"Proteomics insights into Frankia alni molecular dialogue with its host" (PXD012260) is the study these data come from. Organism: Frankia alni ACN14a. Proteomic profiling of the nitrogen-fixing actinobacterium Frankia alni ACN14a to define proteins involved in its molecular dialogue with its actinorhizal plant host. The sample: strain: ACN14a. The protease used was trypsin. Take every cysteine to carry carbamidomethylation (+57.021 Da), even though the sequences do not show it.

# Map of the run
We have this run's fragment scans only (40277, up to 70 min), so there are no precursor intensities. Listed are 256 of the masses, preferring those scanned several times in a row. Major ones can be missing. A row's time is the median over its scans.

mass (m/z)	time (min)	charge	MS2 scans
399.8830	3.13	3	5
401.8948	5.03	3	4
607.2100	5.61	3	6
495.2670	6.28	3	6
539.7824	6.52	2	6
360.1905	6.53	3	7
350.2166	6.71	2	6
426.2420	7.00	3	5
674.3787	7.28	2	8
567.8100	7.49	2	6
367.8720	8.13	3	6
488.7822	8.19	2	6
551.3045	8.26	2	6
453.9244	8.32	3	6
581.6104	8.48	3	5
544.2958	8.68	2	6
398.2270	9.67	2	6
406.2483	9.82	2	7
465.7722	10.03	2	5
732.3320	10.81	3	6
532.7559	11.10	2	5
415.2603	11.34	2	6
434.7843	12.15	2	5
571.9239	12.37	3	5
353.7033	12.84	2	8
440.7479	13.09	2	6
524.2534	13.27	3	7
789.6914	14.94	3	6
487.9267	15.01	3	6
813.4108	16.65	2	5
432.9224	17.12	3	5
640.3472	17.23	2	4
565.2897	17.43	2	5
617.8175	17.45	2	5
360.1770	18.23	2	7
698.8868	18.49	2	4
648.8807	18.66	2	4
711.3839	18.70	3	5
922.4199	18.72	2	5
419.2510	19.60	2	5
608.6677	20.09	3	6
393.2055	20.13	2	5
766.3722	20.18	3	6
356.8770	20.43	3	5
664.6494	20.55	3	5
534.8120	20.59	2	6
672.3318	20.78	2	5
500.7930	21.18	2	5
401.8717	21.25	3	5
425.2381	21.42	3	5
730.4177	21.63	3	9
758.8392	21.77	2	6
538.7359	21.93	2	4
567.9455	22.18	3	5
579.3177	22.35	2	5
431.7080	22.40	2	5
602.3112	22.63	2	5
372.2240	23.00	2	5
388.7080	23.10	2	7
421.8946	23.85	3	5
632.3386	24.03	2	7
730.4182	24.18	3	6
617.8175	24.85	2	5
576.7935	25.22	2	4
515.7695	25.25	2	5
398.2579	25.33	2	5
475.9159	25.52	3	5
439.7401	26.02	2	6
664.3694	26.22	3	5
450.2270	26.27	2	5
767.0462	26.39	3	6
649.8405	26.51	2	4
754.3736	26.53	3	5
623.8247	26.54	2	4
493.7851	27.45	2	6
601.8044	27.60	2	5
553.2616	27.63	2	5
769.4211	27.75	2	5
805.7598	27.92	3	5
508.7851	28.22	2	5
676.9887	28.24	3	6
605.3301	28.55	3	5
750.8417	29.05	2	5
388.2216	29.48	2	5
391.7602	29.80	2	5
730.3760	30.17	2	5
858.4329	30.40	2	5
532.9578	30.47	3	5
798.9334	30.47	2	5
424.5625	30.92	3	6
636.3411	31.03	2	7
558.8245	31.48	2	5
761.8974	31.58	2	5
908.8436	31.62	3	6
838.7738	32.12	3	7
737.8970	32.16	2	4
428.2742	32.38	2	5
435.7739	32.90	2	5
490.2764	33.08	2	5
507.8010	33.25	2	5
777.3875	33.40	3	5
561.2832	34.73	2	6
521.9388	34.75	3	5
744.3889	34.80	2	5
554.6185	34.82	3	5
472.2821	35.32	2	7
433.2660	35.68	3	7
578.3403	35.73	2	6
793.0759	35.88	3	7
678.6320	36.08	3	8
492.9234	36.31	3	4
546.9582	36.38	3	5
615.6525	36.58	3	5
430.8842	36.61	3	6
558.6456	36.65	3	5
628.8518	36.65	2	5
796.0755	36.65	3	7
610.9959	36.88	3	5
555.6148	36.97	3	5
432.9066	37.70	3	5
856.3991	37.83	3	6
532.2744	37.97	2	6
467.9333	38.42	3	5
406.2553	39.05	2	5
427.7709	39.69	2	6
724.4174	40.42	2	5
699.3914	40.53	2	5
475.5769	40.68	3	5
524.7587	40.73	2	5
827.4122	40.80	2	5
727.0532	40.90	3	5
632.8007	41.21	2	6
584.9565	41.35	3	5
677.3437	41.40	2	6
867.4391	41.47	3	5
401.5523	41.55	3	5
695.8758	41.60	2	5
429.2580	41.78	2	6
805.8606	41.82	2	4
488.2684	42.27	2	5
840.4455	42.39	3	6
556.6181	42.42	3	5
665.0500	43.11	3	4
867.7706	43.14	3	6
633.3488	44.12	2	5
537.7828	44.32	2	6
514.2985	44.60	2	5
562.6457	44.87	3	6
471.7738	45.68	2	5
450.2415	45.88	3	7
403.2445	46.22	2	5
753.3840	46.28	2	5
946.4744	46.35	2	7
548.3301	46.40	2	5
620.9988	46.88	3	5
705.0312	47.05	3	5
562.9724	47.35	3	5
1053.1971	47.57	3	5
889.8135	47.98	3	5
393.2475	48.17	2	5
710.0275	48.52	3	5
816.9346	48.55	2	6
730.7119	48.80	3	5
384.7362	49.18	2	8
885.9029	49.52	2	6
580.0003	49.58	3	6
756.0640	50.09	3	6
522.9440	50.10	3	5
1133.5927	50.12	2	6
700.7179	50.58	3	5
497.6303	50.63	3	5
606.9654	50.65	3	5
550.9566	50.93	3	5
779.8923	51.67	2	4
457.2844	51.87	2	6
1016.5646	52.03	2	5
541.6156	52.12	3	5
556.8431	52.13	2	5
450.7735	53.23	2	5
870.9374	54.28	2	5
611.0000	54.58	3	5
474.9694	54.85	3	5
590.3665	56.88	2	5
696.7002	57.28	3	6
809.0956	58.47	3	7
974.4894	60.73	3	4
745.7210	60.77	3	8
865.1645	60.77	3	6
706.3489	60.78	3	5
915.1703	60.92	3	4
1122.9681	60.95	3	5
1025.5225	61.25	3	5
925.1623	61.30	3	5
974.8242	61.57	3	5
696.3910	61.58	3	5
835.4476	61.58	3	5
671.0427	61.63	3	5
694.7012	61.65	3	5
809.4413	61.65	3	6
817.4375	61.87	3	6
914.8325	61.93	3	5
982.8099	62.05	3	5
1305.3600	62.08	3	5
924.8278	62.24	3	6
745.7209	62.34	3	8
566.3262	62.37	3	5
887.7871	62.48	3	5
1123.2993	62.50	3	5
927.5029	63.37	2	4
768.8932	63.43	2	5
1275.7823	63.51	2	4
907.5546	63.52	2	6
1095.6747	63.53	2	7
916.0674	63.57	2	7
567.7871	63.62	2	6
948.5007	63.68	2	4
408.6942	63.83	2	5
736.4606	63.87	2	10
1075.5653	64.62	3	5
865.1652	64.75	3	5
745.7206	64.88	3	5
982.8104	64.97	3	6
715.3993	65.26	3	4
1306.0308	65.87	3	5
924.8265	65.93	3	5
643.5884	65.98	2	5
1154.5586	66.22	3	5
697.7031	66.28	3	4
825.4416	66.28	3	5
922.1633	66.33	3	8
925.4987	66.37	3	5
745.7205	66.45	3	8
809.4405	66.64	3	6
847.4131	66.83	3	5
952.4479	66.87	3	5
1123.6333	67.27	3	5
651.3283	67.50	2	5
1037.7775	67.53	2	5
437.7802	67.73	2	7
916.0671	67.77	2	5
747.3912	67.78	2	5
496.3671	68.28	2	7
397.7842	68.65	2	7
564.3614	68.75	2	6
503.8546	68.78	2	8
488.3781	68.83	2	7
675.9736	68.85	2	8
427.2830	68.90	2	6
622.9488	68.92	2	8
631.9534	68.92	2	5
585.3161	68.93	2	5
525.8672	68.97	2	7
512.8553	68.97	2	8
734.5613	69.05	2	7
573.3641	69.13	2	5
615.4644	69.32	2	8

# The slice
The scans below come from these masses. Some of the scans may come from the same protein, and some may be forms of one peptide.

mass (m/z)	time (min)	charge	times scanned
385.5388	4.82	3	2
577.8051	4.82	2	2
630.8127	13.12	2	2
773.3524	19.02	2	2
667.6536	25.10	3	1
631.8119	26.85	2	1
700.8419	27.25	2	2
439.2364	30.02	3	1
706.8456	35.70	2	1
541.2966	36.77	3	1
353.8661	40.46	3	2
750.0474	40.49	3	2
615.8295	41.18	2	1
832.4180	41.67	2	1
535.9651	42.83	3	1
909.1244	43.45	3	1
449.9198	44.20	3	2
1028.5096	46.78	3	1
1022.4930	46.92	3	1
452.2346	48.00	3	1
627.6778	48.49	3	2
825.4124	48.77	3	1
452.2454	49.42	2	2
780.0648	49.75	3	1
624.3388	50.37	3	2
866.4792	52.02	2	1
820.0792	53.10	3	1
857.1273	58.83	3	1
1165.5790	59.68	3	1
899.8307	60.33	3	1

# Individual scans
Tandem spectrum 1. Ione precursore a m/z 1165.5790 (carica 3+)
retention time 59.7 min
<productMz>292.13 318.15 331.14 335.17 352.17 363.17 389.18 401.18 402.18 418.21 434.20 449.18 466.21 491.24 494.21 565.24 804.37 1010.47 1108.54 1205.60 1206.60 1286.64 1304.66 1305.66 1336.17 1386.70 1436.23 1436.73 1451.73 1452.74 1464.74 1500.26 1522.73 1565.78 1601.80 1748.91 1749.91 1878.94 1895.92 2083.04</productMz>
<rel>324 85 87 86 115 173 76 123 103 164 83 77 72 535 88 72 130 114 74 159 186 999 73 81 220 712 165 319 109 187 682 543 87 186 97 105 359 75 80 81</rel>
Likeliest peptide: YGAAMAGVTVPLFYRPFESSGPAIAAYVDAMNR isolated at M+2, probability 0.90
Protein: Leucine-binding protein domain-containing protein (FRAAL3800, Q0RJ69)
Marked peaks:
ion	m/z
y4	491.24
y9	1010.47
y15	1522.73
y23++	1286.64
y24++	1336.17
y25++	1386.70
y26++	1436.23
y27++	1464.74
y28++	1500.26
y29++	1565.78
b3	292.13
b4	363.17
b5	494.21
b6	565.24
b9-H2O	804.37
b26-NH3++	1304.66
a4	335.17
a5	466.21
internal GAAM	331.14
y26++ isotope	1436.73

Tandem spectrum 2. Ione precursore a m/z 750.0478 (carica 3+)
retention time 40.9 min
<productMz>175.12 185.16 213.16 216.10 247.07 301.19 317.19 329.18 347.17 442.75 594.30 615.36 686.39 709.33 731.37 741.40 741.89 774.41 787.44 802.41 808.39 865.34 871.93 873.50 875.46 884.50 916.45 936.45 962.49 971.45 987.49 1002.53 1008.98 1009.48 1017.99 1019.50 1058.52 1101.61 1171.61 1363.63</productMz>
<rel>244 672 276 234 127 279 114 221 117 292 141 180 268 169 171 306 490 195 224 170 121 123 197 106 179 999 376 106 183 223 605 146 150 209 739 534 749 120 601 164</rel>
Likeliest peptide: IVYEWRDDQGTPTANAIAAR isolated at M+1, probability 0.99
Protein: Leucine-binding protein domain-containing protein (FRAAL3800, Q0RJ69)
Marked peaks:
ion	m/z
y1	175.12
y3	317.19
y6	615.36
y7	686.39
y8	787.44
y9	884.50
y9++	442.75
y16++	871.93
y17++	936.45
y18++	1017.99
b2	213.16
b11	1363.63
y18-H2O++	1008.98
y18-NH3++	1009.48
y19-H2O++	1058.52
a2	185.16

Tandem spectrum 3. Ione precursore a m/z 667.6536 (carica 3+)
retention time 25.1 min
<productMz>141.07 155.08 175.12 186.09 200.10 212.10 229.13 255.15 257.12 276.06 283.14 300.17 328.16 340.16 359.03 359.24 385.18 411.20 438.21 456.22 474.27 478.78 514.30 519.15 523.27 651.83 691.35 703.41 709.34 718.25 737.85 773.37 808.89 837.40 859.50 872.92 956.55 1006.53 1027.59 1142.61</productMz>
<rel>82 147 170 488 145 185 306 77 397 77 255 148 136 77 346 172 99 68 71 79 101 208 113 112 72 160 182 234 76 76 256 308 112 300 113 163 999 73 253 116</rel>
Likeliest peptide: AGGAAGAAGDCDAPGVTKDAIR, probability 0.99
Protein: Leucine-binding protein domain-containing protein (FRAAL3800, Q0RJ69)
Marked peaks:
ion	m/z
y1	175.12
y3	359.24
y4	474.27
y6	703.41
y8	859.50
y9	956.55
y9++	478.78
y10	1027.59
y10++	514.30
y11	1142.61
y12++	651.83
y13++	709.34
y14++	737.85
y15++	773.37
y16++	808.89
y17++	837.40
y18++	872.92
b3	186.09
b4	257.12
b5	328.16
b6	385.18
b7	456.22
b7-H2O	438.21
a4	229.13
a5	300.17
internal PG	155.08
internal GAA	200.10
internal DC	276.06

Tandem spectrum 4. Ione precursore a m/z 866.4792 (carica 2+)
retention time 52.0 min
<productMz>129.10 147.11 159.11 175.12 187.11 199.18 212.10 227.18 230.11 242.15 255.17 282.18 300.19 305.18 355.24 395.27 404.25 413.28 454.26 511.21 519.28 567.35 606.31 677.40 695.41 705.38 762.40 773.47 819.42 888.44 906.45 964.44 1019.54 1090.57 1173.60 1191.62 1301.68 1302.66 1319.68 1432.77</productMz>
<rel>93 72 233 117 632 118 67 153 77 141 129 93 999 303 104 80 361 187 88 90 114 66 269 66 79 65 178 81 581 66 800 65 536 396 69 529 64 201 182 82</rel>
Likeliest peptide: SVLLQTALSGGVSDVGTK, probability 0.99
Protein: Leucine-binding protein domain-containing protein (FRAAL3800, Q0RJ69)
Marked peaks:
ion	m/z
y1	147.11
y3	305.18
y4	404.25
y5	519.28
y6	606.31
y7	705.38
y8	762.40
y9	819.42
y10	906.45
y11	1019.54
y12	1090.57
y13	1191.62
y14	1319.68
y15	1432.77
b2	187.11
b3	300.19
b4	413.28
y1-H2O	129.10
y10-H2O	888.44
y13-H2O	1173.60
y14-H2O	1301.68
y14-NH3	1302.66
b3-H2O	282.18
b4-H2O	395.27
b7-H2O	695.41
a2	159.11
internal LL-CO	199.18
internal QT-H2O	212.10
internal LL	227.18
internal QT	230.11
internal LQ	242.15
internal LLQ	355.24

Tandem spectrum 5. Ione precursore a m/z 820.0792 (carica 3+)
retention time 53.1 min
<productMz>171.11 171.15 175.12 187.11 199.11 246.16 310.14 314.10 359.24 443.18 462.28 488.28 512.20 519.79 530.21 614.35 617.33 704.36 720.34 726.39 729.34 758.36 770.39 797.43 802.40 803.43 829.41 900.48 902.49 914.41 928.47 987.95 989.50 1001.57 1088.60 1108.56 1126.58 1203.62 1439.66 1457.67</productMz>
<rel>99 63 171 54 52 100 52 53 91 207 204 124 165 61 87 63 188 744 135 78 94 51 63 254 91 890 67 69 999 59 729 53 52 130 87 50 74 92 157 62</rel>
Likeliest peptide: VALGTHFAMPTEDSVVVSEELAR, probability 0.99
Protein: Glutamate-1-semialdehyde aminotransferase (Aminomutase), PLP-dependent (FRAAL6024, Q0RD26)
Marked peaks:
ion	m/z
y1	175.12
y2	246.16
y3	359.24
y4	488.28
y5	617.33
y6	704.36
y7	803.43
y8	902.49
y9	1001.57
y10	1088.60
y11	1203.62
b2	171.11
b7	726.39
b8	797.43
b9	928.47
b11	1126.58
b14	1457.67
b14++	729.34
b11-H2O	1108.56
b14-H2O	1439.66
b14-H2O++	720.34
a9	900.48
internal SV	187.11
internal PT	199.11
internal PTED	443.18
internal PTEDS	530.21

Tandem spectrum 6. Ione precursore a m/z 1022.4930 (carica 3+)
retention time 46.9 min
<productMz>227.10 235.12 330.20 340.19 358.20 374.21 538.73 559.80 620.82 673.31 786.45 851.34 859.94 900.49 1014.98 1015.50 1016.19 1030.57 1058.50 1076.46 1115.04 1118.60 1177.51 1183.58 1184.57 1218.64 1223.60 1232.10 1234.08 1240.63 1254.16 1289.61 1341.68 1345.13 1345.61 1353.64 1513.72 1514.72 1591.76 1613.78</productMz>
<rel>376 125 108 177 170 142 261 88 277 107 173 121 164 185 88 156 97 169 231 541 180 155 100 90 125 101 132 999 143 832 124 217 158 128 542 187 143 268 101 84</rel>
Likeliest peptide: LVQSMTAAGVSDGGTVSYTPGADNPTTIAQR, probability 0.60
Protein: Leucine-binding protein domain-containing protein (FRAAL3800, Q0RJ69), if the peptide is right
Marked peaks:
ion	m/z
y3	374.21
y7	786.45
y8	900.49
y12	1240.63
y12++	620.82
y13	1341.68
y15	1591.76
y12-NH3	1223.60

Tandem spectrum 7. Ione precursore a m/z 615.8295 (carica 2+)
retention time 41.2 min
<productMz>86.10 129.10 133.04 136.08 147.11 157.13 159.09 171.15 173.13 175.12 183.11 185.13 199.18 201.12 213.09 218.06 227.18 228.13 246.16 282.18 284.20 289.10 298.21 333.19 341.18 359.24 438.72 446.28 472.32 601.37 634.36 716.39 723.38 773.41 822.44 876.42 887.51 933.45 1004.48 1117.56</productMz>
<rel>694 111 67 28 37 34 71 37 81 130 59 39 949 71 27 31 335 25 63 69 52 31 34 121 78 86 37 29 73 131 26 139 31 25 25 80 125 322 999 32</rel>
Likeliest peptide: LIAGCDEILAR, probability 0.99
Protein: Glutamate-1-semialdehyde aminotransferase (Aminomutase), PLP-dependent (FRAAL6024, Q0RD26)
Marked peaks:
ion	m/z
y1	175.12
y2	246.16
y3	359.24
y4	472.32
y5	601.37
y6	716.39
y7	876.42
y7++	438.72
y8	933.45
y9	1004.48
y10	1117.56
b2	227.18
b3	298.21
a2	199.18
internal IA-CO	157.13
internal IA	185.13
internal GC	218.06
internal AGC	289.10
imm L/I	86.10
imm C(cam)	133.04

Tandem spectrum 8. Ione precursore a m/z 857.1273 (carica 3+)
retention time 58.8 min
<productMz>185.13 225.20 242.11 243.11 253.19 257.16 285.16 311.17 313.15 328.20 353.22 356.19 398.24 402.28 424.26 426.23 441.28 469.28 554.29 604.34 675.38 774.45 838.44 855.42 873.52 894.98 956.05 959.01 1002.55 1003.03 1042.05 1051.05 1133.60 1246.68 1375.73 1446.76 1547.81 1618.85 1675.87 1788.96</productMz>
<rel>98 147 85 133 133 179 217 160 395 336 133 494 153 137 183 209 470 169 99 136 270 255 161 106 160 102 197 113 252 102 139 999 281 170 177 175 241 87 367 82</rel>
Likeliest peptide: ALGGGLPSGAIGATAEIMEVVASDRVK, probability 0.99
Protein: Glutamate-1-semialdehyde aminotransferase (Aminomutase), PLP-dependent (FRAAL6024, Q0RD26)
Marked peaks:
ion	m/z
y3	402.28
y5	604.34
y6	675.38
y7	774.45
y8	873.52
y10	1133.60
y11	1246.68
y12	1375.73
y13	1446.76
y14	1547.81
y15	1618.85
y16	1675.87
y16++	838.44
y17	1788.96
y17++	894.98
y19++	959.01
y21++	1051.05
b2	185.13
b5	356.19
b6	469.28
y21-H2O++	1042.05
a5	328.20
a6	441.28
internal PSG	242.11
internal LGGG	285.16
internal PSGA	313.15
internal PSGAI	426.23

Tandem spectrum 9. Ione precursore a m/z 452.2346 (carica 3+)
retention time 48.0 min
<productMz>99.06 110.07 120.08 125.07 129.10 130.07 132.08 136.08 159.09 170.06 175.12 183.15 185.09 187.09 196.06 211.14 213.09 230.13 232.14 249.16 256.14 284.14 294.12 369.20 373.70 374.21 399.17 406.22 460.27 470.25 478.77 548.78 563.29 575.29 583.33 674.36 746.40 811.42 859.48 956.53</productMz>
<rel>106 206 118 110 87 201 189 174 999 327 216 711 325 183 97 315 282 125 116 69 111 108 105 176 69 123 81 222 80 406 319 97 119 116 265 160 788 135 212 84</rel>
Likeliest peptide: DPWPIYLTHGR, probability 0.99
Protein: Glutamate-1-semialdehyde aminotransferase (Aminomutase), PLP-dependent (FRAAL6024, Q0RD26)
Marked peaks:
ion	m/z
y1	175.12
y2	232.14
y3	369.20
y4	470.25
y5	583.33
y6	746.40
y6++	373.70
y7	859.48
y8	956.53
y8++	478.77
b2	213.09
b3	399.17
y9-NH3++	563.29
a2	185.09
internal PI-CO	183.15
internal PI	211.14
internal PW-CO	256.14
internal PW	284.14
internal PIY	374.21
imm H	110.07
imm Y	136.08
imm W	159.09
Probably mixed in: AWDAVHVDVWR, charge 3, m/z 451.89; its peaks: y3 460.27, y4 575.29, y5 674.36, y6 811.42

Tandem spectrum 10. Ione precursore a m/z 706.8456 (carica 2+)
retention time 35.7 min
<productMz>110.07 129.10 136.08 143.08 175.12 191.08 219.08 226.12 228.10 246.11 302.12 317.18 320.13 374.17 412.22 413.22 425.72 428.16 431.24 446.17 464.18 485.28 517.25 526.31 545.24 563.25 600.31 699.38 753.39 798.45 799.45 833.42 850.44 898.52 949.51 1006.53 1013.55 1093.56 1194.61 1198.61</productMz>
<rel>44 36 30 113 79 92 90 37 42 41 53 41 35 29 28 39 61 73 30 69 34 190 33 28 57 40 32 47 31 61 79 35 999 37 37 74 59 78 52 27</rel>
Likeliest peptide: SMTSGVPSSYQIR, probability 0.99
Protein: Glutamate-1-semialdehyde aminotransferase (Aminomutase), PLP-dependent (FRAAL6024, Q0RD26)
Marked peaks:
ion	m/z
y1	175.12
y6	753.39
y7	850.44
y7++	425.72
y8	949.51
y9	1006.53
y10	1093.56
y11	1194.61
b2	219.08
b3	320.13
b5	464.18
b6	563.25
y7-NH3	833.42
b3-H2O	302.12
b5-H2O	446.17
b6-H2O	545.24
a2	191.08
internal TSG-H2O	228.10
internal TSG	246.11
imm Y	136.08
Probably mixed in: AAAGGADVVVDPVGGR, charge 2, m/z 705.87; its peaks: b2 143.08, y5 485.28, y6 600.31, y7 699.38, y8 798.45

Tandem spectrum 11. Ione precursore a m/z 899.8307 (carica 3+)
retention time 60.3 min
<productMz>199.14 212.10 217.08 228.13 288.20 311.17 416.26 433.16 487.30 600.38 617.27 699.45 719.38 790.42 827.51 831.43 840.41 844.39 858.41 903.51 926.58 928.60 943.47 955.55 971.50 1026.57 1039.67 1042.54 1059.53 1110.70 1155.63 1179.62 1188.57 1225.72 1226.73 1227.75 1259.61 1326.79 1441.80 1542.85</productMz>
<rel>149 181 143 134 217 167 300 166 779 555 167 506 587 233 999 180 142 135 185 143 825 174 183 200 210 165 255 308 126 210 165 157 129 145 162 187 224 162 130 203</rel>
Likeliest peptide: VVDSGADTLLAITDTDALVQVLAQLR, probability 0.99
Protein: Leucine-binding protein domain-containing protein (FRAAL3800, Q0RJ69)
Marked peaks:
ion	m/z
y2	288.20
y3	416.26
y4	487.30
y5	600.38
y6	699.45
y7	827.51
y8	926.58
y9	1039.67
y10	1110.70
y11	1225.72
y12	1326.79
y13	1441.80
y14	1542.85
b2	199.14
b9	858.41
b10	971.50
b11	1042.54
b12	1155.63
b9-H2O	840.41
internal DT	217.08
internal VQ	228.13
internal TDTD	433.16
y11 isotope	1226.73

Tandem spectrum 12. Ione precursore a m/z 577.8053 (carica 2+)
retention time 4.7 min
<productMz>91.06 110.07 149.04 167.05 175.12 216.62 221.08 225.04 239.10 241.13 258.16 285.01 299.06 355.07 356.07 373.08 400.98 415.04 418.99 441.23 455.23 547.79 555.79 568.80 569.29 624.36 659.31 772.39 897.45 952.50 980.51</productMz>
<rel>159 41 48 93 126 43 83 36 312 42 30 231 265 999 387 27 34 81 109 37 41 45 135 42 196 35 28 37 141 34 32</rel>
Likeliest peptide: TRGSEQLHAR, probability 0.99
Protein: Glutamate-1-semialdehyde aminotransferase (Aminomutase), PLP-dependent (FRAAL6024, Q0RD26)
Marked peaks:
ion	m/z
y1	175.12
y5	624.36
y8	897.45
b2	258.16
b6	659.31
b7	772.39
b8++	455.23
b2-NH3	241.13
precursor-H2O++	568.80
precursor-NH3++	569.29
imm H	110.07

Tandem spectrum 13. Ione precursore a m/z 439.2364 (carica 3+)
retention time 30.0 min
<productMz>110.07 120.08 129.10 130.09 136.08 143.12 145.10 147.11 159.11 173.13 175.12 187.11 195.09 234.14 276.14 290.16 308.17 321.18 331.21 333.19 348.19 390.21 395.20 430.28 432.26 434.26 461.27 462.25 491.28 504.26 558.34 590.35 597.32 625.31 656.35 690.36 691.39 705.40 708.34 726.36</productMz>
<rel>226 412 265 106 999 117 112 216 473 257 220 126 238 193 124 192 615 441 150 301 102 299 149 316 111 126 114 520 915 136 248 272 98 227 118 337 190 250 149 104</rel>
Likeliest peptide: HGIPGYTVGISSK, probability 0.99
Protein: Glutamate-1-semialdehyde aminotransferase (Aminomutase), PLP-dependent (FRAAL6024, Q0RD26)
Marked peaks:
ion	m/z
y1	147.11
y2	234.14
y3	321.18
y4	434.26
y5	491.28
y6	590.35
b2	195.09
b3	308.17
b5	462.25
b6	625.31
b7	726.36
y1-H2O	129.10
y1-NH3	130.09
b3-H2O	290.16
b7-H2O	708.34
a6	597.32
imm H	110.07
imm Y	136.08

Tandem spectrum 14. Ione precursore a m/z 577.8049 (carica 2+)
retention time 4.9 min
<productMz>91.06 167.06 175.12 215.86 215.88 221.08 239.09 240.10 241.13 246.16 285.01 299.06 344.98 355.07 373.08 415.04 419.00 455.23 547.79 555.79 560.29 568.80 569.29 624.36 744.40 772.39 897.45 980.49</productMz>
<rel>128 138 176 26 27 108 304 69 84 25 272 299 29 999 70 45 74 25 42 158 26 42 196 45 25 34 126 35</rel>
The same precursor as scan 12 and at about the same time. The peaks in common include scan 12's b7, b8++, y1, y5 and y8.
Likeliest peptide: TRGSEQLHAR, probability 0.99
Protein: Glutamate-1-semialdehyde aminotransferase (Aminomutase), PLP-dependent (FRAAL6024, Q0RD26)
Marked peaks:
ion	m/z
y1	175.12
y2	246.16
y5	624.36
y8	897.45
b7	772.39
b8++	455.23
b9	980.49
b2-NH3	241.13
a7	744.40
precursor-H2O++	568.80
precursor-NH3++	569.29

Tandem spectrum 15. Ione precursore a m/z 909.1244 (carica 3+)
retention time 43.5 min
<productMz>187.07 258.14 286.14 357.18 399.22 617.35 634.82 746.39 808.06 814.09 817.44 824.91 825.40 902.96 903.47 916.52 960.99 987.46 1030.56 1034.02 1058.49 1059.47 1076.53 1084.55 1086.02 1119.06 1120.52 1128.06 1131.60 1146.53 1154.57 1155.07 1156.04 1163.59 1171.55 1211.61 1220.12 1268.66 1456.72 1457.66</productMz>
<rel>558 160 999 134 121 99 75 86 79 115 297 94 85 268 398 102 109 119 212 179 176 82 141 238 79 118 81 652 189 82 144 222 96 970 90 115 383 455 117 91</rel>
Likeliest peptide: no confident match
Part of the spectrum fits: GEVIASTFDRPPADHTNVAELSIER, charge 3, m/z 908.79; its peaks: b2 187.07, b3 286.14, b4 399.22, y7 817.44, y9 1030.56, b10 1076.53, y10 1131.60, y11 1268.66

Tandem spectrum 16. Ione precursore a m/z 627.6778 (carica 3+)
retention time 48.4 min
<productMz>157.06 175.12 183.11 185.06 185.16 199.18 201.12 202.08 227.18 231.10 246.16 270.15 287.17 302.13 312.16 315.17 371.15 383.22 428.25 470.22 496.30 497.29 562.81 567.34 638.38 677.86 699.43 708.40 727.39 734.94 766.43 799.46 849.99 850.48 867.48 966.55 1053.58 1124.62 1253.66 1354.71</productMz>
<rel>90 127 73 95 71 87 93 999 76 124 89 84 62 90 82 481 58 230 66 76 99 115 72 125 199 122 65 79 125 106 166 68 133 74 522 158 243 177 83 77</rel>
Likeliest peptide: SNLIVTEASVTQAALHAR, probability 0.99
Protein: Glutamate-1-semialdehyde aminotransferase (Aminomutase), PLP-dependent (FRAAL6024, Q0RD26)
Marked peaks:
ion	m/z
y1	175.12
y2	246.16
y4	496.30
y5	567.34
y6	638.38
y7	766.43
y8	867.48
y9	966.55
y10	1053.58
y11	1124.62
y11++	562.81
y12	1253.66
y13	1354.71
y13++	677.86
y14++	727.39
b2	202.08
b3	315.17
b4	428.25
b2-NH3	185.06
a3	287.17
internal VT-H2O	183.11
internal LI-CO	199.18
internal VT	201.12
internal LI	227.18
internal TE	231.10
internal TEA	302.13

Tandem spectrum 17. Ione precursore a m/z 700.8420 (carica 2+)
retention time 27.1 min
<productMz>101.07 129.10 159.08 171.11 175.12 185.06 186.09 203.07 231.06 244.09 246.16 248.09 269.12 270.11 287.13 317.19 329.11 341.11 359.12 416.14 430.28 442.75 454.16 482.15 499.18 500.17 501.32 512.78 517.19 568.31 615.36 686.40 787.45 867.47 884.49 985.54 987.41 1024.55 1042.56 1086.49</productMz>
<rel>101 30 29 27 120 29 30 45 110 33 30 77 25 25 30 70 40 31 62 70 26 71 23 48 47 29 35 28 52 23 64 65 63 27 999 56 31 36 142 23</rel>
Likeliest peptide: DDQGTPTANAIAAR, probability 0.99
Protein: Leucine-binding protein domain-containing protein (FRAAL3800, Q0RJ69)
Marked peaks:
ion	m/z
y1	175.12
y2	246.16
y3	317.19
y4	430.28
y5	501.32
y6	615.36
y9	884.49
y9++	442.75
y10	985.54
y11	1042.56
b2	231.06
b3	359.12
b4	416.14
b5	517.19
y9-NH3	867.47
y11-H2O	1024.55
y11-H2O++	512.78
b3-H2O	341.11
b5-H2O	499.18
b5-NH3	500.17
a2	203.07
internal GT	159.08
internal QG	186.09
internal DQ	244.09
internal QGT-H2O	269.12
internal QGT	287.13
internal PTANAI	568.31
imm Q	101.07

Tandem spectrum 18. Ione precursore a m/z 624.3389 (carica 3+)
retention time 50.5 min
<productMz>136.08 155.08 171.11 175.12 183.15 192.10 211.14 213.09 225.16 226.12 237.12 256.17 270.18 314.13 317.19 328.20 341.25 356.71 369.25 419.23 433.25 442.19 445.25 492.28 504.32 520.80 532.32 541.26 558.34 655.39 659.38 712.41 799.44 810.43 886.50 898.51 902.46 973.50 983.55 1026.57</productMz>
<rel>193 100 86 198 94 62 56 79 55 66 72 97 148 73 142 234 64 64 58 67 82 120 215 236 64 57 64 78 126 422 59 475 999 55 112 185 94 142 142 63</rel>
Likeliest peptide: IGVVYPDTGAVSGPLQAAR, probability 0.99
Protein: Leucine-binding protein domain-containing protein (FRAAL3800, Q0RJ69)
Marked peaks:
ion	m/z
y1	175.12
y3	317.19
y4	445.25
y5	558.34
y6	655.39
y6++	328.20
y7	712.41
y7++	356.71
y8	799.44
y9	898.51
y11	1026.57
b2	171.11
b3	270.18
b4	369.25
b5	532.32
b9	902.46
b10	973.50
a4	341.25
a5	504.32
internal GP	155.08
internal PL-CO	183.15
internal PL	211.14
internal PD	213.09
internal GVV	256.17
internal PDT	314.13
internal GVVY	419.23
internal PDTGA	442.19
internal PDTGAV	541.26
imm Y	136.08

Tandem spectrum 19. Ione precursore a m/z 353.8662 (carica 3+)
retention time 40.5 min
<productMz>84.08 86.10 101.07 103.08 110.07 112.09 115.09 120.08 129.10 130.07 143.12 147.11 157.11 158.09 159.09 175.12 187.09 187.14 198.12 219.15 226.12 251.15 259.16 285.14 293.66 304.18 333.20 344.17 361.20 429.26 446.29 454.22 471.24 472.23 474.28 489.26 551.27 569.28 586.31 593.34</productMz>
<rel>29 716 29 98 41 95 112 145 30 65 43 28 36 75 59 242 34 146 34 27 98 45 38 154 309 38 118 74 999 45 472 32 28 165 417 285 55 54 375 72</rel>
Likeliest peptide: RFGLPQWR, probability 0.99
Protein: Glutamate-1-semialdehyde aminotransferase (Aminomutase), PLP-dependent (FRAAL6024, Q0RD26)
Marked peaks:
ion	m/z
y1	175.12
y3	489.26
y4	586.31
y4++	293.66
b2	304.18
b3	361.20
b4	474.28
y1-H2O	157.11
y1-NH3	158.09
y3-H2O	471.24
y3-NH3	472.23
y4-NH3	569.28
y4-NH3++	285.14
b3-NH3	344.17
a3	333.20
a4	446.29
internal PQ-CO	198.12
internal PQ	226.12
imm L/I	86.10
imm Q	101.07
imm R-NH3	112.09
imm F	120.08
imm W	159.09

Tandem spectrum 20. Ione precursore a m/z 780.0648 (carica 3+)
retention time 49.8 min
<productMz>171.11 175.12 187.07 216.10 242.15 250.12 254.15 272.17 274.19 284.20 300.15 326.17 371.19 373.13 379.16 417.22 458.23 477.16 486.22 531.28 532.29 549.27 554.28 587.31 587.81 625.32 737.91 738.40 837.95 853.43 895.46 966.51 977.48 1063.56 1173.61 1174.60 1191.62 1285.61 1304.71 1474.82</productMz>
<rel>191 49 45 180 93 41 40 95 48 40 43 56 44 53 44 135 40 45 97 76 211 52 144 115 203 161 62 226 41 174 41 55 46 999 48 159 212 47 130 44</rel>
Likeliest peptide: AVTNYDAEGLIQPIDIAHGQGR, probability 0.99
Protein: Leucine-binding protein domain-containing protein (FRAAL3800, Q0RJ69)
Marked peaks:
ion	m/z
y1	175.12
y4	417.22
y5	554.28
y6	625.32
y7	738.40
y8	853.43
y9	966.51
y10	1063.56
y10++	532.29
y11	1191.62
y12	1304.71
y14	1474.82
y14++	737.91
y16++	837.95
y17++	895.46
b2	171.11
b5	549.27
y11-H2O	1173.61
y11-NH3	1174.60
y11-H2O++	587.31
y11-NH3++	587.81
b3-H2O	254.15
internal DA	187.07
internal TN	216.10
internal IQ	242.15
internal GLI	284.20
internal EGL	300.15
internal PID	326.17
internal AEGL	371.19
internal DAEG	373.13
internal TNY	379.16

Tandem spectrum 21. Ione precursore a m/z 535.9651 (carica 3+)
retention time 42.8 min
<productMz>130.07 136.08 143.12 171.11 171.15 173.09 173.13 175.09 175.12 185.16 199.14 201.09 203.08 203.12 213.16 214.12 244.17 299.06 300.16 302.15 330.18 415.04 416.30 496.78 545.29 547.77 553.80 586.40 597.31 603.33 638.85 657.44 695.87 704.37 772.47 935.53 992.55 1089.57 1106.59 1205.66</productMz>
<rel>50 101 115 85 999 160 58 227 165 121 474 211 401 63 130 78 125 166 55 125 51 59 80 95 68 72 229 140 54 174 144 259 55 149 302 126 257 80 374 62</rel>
Likeliest peptide: VVMAVNGYDAGLLKR, probability 0.99
Protein: Leucine-binding protein domain-containing protein (FRAAL3800, Q0RJ69)
Marked peaks:
ion	m/z
y1	175.12
y3	416.30
y5	586.40
y6	657.44
y7	772.47
y8	935.53
y9	992.55
y9++	496.78
y10	1106.59
y10++	553.80
y11	1205.66
y11++	603.33
y12++	638.85
y13++	704.37
b2	199.14
b3	330.18
y10-NH3	1089.57
y10-NH3++	545.29
y13-NH3++	695.87
b6-NH3	597.31
a2	171.15
internal AV-CO	143.12
internal AV	171.11
internal MA-CO	175.09
internal MA	203.08
internal VN	214.12
internal VMA	302.15
imm Y	136.08

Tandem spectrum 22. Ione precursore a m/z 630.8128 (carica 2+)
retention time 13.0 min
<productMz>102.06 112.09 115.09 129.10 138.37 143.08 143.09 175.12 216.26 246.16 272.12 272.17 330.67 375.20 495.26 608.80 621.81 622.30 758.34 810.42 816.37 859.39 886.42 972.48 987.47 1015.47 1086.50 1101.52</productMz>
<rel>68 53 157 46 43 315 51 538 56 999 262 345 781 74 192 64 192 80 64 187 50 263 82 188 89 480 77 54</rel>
Likeliest peptide: AAELTDREEAR, probability 0.99
Protein: Glutamate-1-semialdehyde aminotransferase (Aminomutase), PLP-dependent (FRAAL6024, Q0RD26)
Marked peaks:
ion	m/z
y1	175.12
y2	246.16
y3	375.20
y5++	330.67
y8++	495.26
b2	143.08
b3	272.12
b8	886.42
b9	1015.47
b10	1086.50
y6-NH3	758.34
y7-NH3	859.39
y8-NH3	972.48
y9-NH3	1101.52
a2	115.09
a9	987.47
precursor-H2O++	621.81
precursor-NH3++	622.30
imm E	102.06
imm R-NH3	112.09

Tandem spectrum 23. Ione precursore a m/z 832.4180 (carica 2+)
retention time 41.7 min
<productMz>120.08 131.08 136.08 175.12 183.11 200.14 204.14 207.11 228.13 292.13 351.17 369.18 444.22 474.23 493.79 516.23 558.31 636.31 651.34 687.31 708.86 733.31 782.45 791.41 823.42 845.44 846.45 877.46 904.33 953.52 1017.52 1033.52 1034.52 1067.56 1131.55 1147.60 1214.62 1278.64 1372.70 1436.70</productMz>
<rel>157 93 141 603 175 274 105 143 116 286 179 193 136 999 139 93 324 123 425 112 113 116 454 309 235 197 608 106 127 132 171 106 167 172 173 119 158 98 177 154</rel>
Likeliest peptide: QVGTFNGNPLTM[+15.9949]AAAR, probability 0.90
Protein: Glutamate-1-semialdehyde aminotransferase (Aminomutase), PLP-dependent (FRAAL6024, Q0RD26)
Marked peaks:
ion	m/z
y1	175.12
y6	636.31
y8	846.45
y10	1017.52
y11	1131.55
y12	1278.64
y14	1436.70
b2	228.13
y8-CH4SO	782.45
y10-CH4SO	953.52
y11-CH4SO	1067.56
y12-CH4SO	1214.62
y14-CH4SO	1372.70
b4-NH3	369.18
b7-NH3	687.31
a2	200.14
precursor-H2O++	823.42
imm F	120.08

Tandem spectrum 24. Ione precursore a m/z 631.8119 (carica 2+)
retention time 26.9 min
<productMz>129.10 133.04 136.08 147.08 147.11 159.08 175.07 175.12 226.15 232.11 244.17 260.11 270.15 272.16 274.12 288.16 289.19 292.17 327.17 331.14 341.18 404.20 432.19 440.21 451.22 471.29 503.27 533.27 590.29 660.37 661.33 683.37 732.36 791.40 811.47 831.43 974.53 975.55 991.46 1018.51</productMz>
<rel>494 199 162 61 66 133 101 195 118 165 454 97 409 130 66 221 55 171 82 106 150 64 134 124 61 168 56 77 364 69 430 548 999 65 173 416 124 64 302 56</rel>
Likeliest peptide: TGLCVAAGGATER, probability 0.99
Protein: Glutamate-1-semialdehyde aminotransferase (Aminomutase), PLP-dependent (FRAAL6024, Q0RD26)
Marked peaks:
ion	m/z
y1	175.12
y5	533.27
y6	590.29
y7	661.33
y8	732.36
y9	831.43
y10	991.46
b2	159.08
b3	272.16
b4	432.19
a3	244.17
a4	404.20
internal CV-CO	232.11
internal CV	260.11
internal LC	274.12
internal GLC	331.14
imm C(cam)	133.04
Probably mixed in: SSLYKPDLNPK, charge 2, m/z 631.34; its peaks: y1 147.11, b2 175.07, b3 288.16, b4 451.22, y4 471.29, y6 683.37, y7 811.47, y8 974.53

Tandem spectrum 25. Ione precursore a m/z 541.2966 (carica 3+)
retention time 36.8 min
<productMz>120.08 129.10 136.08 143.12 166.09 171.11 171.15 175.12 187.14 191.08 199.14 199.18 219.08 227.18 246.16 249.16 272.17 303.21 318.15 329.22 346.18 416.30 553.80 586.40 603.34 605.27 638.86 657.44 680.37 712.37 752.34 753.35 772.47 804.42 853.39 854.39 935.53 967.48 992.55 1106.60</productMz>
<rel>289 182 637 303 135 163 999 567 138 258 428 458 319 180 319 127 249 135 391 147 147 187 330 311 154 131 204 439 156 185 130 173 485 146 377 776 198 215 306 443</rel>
Against scan 21, this peptide measures about 15.99 Da heavier. The peaks in common include that scan's y6, y7, y8, y9, y10, y10++, y11++ and y12++. Moved by the same mass, divided by the ion's charge: scan 21's b3 to 346.18, y13++ to 712.37.
Likeliest peptide: VVM[+15.9949]AVNGYDAGLLKR, probability 0.99
Protein: Leucine-binding protein domain-containing protein (FRAAL3800, Q0RJ69)
Marked peaks:
ion	m/z
y1	175.12
y2	303.21
y3	416.30
y5	586.40
y6	657.44
y6++	329.22
y7	772.47
y8	935.53
y9	992.55
y10	1106.60
y10++	553.80
y11++	603.34
y12++	638.86
y13++	712.37
b2	199.14
b3	346.18
y13-CH4SO++	680.37
a2	171.15
internal AV-CO	143.12
internal AV	171.11
internal M[+15.9949]A-CO	191.08
internal LL-CO	199.18
internal M[+15.9949]A	219.08
internal LL	227.18
internal VM[+15.9949]A	318.15
imm Y	136.08

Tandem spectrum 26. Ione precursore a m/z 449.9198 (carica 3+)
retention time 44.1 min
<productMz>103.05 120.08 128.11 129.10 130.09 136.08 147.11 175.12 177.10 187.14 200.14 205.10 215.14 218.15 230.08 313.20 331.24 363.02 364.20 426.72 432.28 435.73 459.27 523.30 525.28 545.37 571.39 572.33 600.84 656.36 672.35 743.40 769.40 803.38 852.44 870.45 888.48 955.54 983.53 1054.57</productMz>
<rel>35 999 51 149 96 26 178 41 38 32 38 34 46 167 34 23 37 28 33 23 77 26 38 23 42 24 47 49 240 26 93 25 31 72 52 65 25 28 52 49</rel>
Likeliest peptide: FGVRPDMITLAK, probability 0.99
Protein: Glutamate-1-semialdehyde aminotransferase (Aminomutase), PLP-dependent (FRAAL6024, Q0RD26)
Marked peaks:
ion	m/z
y1	147.11
y2	218.15
y3	331.24
y4	432.28
y5	545.37
y8	888.48
y10++	572.33
y11++	600.84
b2	205.10
b6	672.35
b7	803.38
y1-H2O	129.10
y1-NH3	130.09
y2-H2O	200.14
a2	177.10
internal IT-CO	187.14
internal IT	215.14
internal GVR	313.20
internal MITL	459.27
imm F	120.08

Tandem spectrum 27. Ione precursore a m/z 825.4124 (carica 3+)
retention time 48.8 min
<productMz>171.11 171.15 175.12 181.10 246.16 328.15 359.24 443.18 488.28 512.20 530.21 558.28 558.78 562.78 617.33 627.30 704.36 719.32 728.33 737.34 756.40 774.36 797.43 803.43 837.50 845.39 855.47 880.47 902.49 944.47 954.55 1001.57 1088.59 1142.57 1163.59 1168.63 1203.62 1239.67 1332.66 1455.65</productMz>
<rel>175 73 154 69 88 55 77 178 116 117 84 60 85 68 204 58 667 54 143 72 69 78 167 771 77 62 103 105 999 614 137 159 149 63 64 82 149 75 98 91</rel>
Compared with scan 5, the neutral mass is about 16.00 Da heavier. Shared peaks include that scan's y4, y5, y6, y7, y8, y9, y10 and y11. Shifted by that mass, divided by the ion's charge: that scan's b9 to 944.47, b11 to 1142.57, b14++ to 737.34.
Likeliest peptide: VALGTHFAM[+15.9949]PTEDSVVVSEELAR, probability 0.99
Protein: Glutamate-1-semialdehyde aminotransferase (Aminomutase), PLP-dependent (FRAAL6024, Q0RD26)
Marked peaks:
ion	m/z
y1	175.12
y2	246.16
y3	359.24
y4	488.28
y5	617.33
y6	704.36
y7	803.43
y8	902.49
y9	1001.57
y10	1088.59
y11	1203.62
y12	1332.66
b2	171.11
b8	797.43
b9	944.47
b11	1142.57
b14++	737.34
b9-CH4SO	880.47
b11-H2O++	562.78
b12-H2O++	627.30
b14-H2O	1455.65
b14-H2O++	728.33
internal PTE	328.15
internal PTED	443.18
internal PTEDS	530.21

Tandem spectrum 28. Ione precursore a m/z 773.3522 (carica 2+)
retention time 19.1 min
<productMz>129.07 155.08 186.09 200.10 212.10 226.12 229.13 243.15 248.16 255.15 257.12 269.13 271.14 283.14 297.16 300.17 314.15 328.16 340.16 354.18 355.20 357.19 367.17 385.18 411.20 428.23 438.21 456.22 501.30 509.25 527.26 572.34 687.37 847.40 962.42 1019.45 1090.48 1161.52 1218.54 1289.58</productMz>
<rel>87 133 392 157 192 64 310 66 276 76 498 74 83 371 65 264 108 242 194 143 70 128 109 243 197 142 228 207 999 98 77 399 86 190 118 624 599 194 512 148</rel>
Against scan 3, this peptide measures about 455.25 Da lighter. Recurring here: scan 3's b3, b4, b5, b6 and b7. Moved by the same mass: scan 3's y6 to 248.16 (y2 here), y9 to 501.30 (y5 here), y10 to 572.34 (y6 here), y11 to 687.37 (y7 here).
Likeliest peptide: AGGAAGAAGDCDAPGVTK, probability 0.99
Protein: Leucine-binding protein domain-containing protein (FRAAL3800, Q0RJ69)
Marked peaks:
ion	m/z
y2	248.16
y5	501.30
y6	572.34
y7	687.37
y8	847.40
y9	962.42
y10	1019.45
y11	1090.48
y12	1161.52
y13	1218.54
y14	1289.58
b2	129.07
b3	186.09
b4	257.12
b5	328.16
b6	385.18
b7	456.22
b8	527.26
b6-H2O	367.17
b7-H2O	438.21
b8-H2O	509.25
a4	229.13
a5	300.17
a6	357.19
a7	428.23
internal PG	155.08
internal GAA	200.10
internal APG	226.12
internal AAGA	271.14
internal PGVT	355.20

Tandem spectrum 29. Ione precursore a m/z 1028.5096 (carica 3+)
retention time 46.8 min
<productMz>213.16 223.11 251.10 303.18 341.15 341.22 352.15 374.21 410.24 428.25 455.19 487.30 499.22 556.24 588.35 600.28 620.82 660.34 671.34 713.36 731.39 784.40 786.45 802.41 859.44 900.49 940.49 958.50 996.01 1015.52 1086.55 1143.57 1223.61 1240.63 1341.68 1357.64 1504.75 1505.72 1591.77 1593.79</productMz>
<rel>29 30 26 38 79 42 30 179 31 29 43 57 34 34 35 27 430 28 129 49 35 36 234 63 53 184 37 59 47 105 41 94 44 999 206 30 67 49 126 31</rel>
Likeliest peptide: LVQSM[+15.9949]TAAGVSDGGTVSYTPGADNPTTIAQR isolated at M+2, probability 0.90
Protein: Leucine-binding protein domain-containing protein (FRAAL3800, Q0RJ69)
Marked peaks:
ion	m/z
y2	303.18
y3	374.21
y4	487.30
y5	588.35
y7	786.45
y8	900.49
y9	1015.52
y10	1086.55
y11	1143.57
y12	1240.63
y12++	620.82
y13	1341.68
y13++	671.34
y14	1504.75
y15	1591.77
b2	213.16
b3	341.22
b4	428.25
y12-NH3	1223.61
b4-H2O	410.24
internal SY-CO	223.11
internal SY	251.10
internal PGAD	341.15
internal SYT	352.15
internal PGADN	455.19

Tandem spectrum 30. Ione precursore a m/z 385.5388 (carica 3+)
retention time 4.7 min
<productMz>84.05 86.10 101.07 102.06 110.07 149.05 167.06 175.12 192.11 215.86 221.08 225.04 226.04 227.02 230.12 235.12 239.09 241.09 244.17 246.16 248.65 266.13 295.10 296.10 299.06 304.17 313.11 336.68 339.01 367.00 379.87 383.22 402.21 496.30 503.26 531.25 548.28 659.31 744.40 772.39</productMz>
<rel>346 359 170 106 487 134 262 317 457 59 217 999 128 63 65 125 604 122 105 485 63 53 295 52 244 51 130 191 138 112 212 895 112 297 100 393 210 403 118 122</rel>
Same neutral mass as scan 14, at another charge and at about the same time. Recurring here: scan 14's b7, y1 and y2.
Likeliest peptide: TRGSEQLHAR, probability 0.99
Protein: Glutamate-1-semialdehyde aminotransferase (Aminomutase), PLP-dependent (FRAAL6024, Q0RD26)
Marked peaks:
ion	m/z
y1	175.12
y2	246.16
y3	383.22
y3++	192.11
y4	496.30
y4++	248.65
b4	402.21
b5	531.25
b5++	266.13
b6	659.31
b7	772.39
y5-NH3++	304.17
a5	503.26
a7	744.40
precursor-NH3+++	379.87
imm E-H2O	84.05
imm L/I	86.10
imm Q	101.07
imm E	102.06
imm H	110.07

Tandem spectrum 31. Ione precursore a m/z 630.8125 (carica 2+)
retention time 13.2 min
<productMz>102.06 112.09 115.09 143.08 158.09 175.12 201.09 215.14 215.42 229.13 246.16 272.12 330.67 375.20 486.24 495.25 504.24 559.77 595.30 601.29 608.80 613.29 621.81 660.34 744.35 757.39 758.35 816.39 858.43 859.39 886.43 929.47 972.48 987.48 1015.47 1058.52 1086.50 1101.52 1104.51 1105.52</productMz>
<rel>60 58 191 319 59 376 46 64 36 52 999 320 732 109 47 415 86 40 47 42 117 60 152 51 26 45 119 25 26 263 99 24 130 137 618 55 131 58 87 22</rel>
The same precursor as scan 22 and at about the same time. Shared peaks include that scan's b8, b9, b10, y1, y2, y3, y5++ and y8++.
Likeliest peptide: AAELTDREEAR, probability 0.99
Protein: Glutamate-1-semialdehyde aminotransferase (Aminomutase), PLP-dependent (FRAAL6024, Q0RD26)
Marked peaks:
ion	m/z
y1	175.12
y2	246.16
y3	375.20
y4	504.24
y5	660.34
y5++	330.67
y8++	495.25
y9++	559.77
y10++	595.30
b2	143.08
b3	272.12
b6	601.29
b7	757.39
b8	886.43
b9	1015.47
b10	1086.50
y1-NH3	158.09
y2-NH3	229.13
y6-NH3	758.35
y7-NH3	859.39
y8-NH3	972.48
y9-NH3	1101.52
a2	115.09
a8	858.43
a9	987.48
a10	1058.52
precursor-H2O++	621.81
internal AE	201.09
internal LT	215.14
imm E	102.06
imm R-NH3	112.09

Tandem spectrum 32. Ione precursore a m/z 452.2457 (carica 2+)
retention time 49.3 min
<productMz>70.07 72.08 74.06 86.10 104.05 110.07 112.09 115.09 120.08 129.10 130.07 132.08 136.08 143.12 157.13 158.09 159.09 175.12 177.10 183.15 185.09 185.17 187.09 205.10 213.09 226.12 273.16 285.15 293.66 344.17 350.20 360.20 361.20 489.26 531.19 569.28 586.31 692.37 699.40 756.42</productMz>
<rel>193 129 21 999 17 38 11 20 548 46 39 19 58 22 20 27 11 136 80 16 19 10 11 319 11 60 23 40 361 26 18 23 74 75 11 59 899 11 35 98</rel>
Against scan 19, this peptide measures about 156.10 Da lighter. Recurring here: that scan's y1, y3, y4 and y4++. Moved by the same mass: scan 19's b3 to 205.10 (b2 here).
Likeliest peptide: FGLPQWR, probability 0.99
Protein: Glutamate-1-semialdehyde aminotransferase (Aminomutase), PLP-dependent (FRAAL6024, Q0RD26)
Marked peaks:
ion	m/z
y1	175.12
y2	361.20
y3	489.26
y4	586.31
y4++	293.66
y5	699.40
y5++	350.20
y6	756.42
b2	205.10
y1-NH3	158.09
y2-NH3	344.17
y4-NH3	569.28
y4-NH3++	285.15
b2-H2O	187.09
a2	177.10
internal PQ	226.12
imm P	70.07
imm L/I	86.10
imm R-NH3	112.09
imm F	120.08
imm W	159.09

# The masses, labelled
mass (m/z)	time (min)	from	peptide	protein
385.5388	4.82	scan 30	TRGSEQLHAR	Glutamate-1-semialdehyde aminotransferase (Aminomutase), PLP-dependent (Q0RD26)
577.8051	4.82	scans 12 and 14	TRGSEQLHAR	Glutamate-1-semialdehyde aminotransferase (Aminomutase), PLP-dependent (Q0RD26)
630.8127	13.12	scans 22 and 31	AAELTDREEAR	Glutamate-1-semialdehyde aminotransferase (Aminomutase), PLP-dependent (Q0RD26)
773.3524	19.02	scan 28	AGGAAGAAGDCDAPGVTK	Leucine-binding protein domain-containing protein (Q0RJ69)
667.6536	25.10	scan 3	AGGAAGAAGDCDAPGVTKDAIR	Leucine-binding protein domain-containing protein (Q0RJ69)
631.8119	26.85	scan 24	TGLCVAAGGATER	Glutamate-1-semialdehyde aminotransferase (Aminomutase), PLP-dependent (Q0RD26)
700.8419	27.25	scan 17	DDQGTPTANAIAAR	Leucine-binding protein domain-containing protein (Q0RJ69)
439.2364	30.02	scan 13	HGIPGYTVGISSK	Glutamate-1-semialdehyde aminotransferase (Aminomutase), PLP-dependent (Q0RD26)
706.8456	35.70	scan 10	SMTSGVPSSYQIR	Glutamate-1-semialdehyde aminotransferase (Aminomutase), PLP-dependent (Q0RD26)
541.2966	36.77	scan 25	VVM[+15.9949]AVNGYDAGLLKR	Leucine-binding protein domain-containing protein (Q0RJ69)
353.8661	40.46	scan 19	RFGLPQWR	Glutamate-1-semialdehyde aminotransferase (Aminomutase), PLP-dependent (Q0RD26)
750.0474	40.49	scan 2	IVYEWRDDQGTPTANAIAAR isolated at M+1	Leucine-binding protein domain-containing protein (Q0RJ69)
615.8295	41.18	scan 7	LIAGCDEILAR	Glutamate-1-semialdehyde aminotransferase (Aminomutase), PLP-dependent (Q0RD26)
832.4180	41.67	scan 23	QVGTFNGNPLTM[+15.9949]AAAR	Glutamate-1-semialdehyde aminotransferase (Aminomutase), PLP-dependent (Q0RD26)
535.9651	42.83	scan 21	VVMAVNGYDAGLLKR	Leucine-binding protein domain-containing protein (Q0RJ69)
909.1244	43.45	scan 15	unknown	-
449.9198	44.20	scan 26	FGVRPDMITLAK	Glutamate-1-semialdehyde aminotransferase (Aminomutase), PLP-dependent (Q0RD26)
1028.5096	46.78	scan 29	LVQSM[+15.9949]TAAGVSDGGTVSYTPGADNPTTIAQR isolated at M+2	Leucine-binding protein domain-containing protein (Q0RJ69)
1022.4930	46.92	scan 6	LVQSMTAAGVSDGGTVSYTPGADNPTTIAQR (uncertain)	Leucine-binding protein domain-containing protein (Q0RJ69), if the peptide is right
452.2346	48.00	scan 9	DPWPIYLTHGR	Glutamate-1-semialdehyde aminotransferase (Aminomutase), PLP-dependent (Q0RD26)
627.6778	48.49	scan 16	SNLIVTEASVTQAALHAR	Glutamate-1-semialdehyde aminotransferase (Aminomutase), PLP-dependent (Q0RD26)
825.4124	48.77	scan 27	VALGTHFAM[+15.9949]PTEDSVVVSEELAR	Glutamate-1-semialdehyde aminotransferase (Aminomutase), PLP-dependent (Q0RD26)
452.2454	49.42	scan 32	FGLPQWR	Glutamate-1-semialdehyde aminotransferase (Aminomutase), PLP-dependent (Q0RD26)
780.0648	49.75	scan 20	AVTNYDAEGLIQPIDIAHGQGR	Leucine-binding protein domain-containing protein (Q0RJ69)
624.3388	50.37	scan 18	IGVVYPDTGAVSGPLQAAR	Leucine-binding protein domain-containing protein (Q0RJ69)
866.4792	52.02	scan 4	SVLLQTALSGGVSDVGTK	Leucine-binding protein domain-containing protein (Q0RJ69)
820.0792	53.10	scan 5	VALGTHFAMPTEDSVVVSEELAR	Glutamate-1-semialdehyde aminotransferase (Aminomutase), PLP-dependent (Q0RD26)
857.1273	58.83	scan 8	ALGGGLPSGAIGATAEIMEVVASDRVK	Glutamate-1-semialdehyde aminotransferase (Aminomutase), PLP-dependent (Q0RD26)
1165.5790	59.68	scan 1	YGAAMAGVTVPLFYRPFESSGPAIAAYVDAMNR isolated at M+2	Leucine-binding protein domain-containing protein (Q0RJ69)
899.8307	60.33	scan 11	VVDSGADTLLAITDTDALVQVLAQLR	Leucine-binding protein domain-containing protein (Q0RJ69)

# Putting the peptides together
- Scans 1, 2, 3, 4, 11, 17, 18, 20, 21, 25, 28 and 29: 11 peptides of Leucine-binding protein domain-containing protein (FRAAL3800, Q0RJ69). These scans cover residues 25-65, 86-105, 178-252, 260-307 and 352-373 of its 404 residues. Scan 6 may belong here too.
- Scans 5, 7, 8, 9, 10, 12, 13, 14, 16, 19, 22, 23, 24, 26, 27, 30, 31 and 32: 14 peptides of Glutamate-1-semialdehyde aminotransferase (Aminomutase), PLP-dependent (FRAAL6024, Q0RD26). These scans cover residues 2-30, 35-44, 48-71, 110-140, 281-348 and 370-393 of its 467 residues.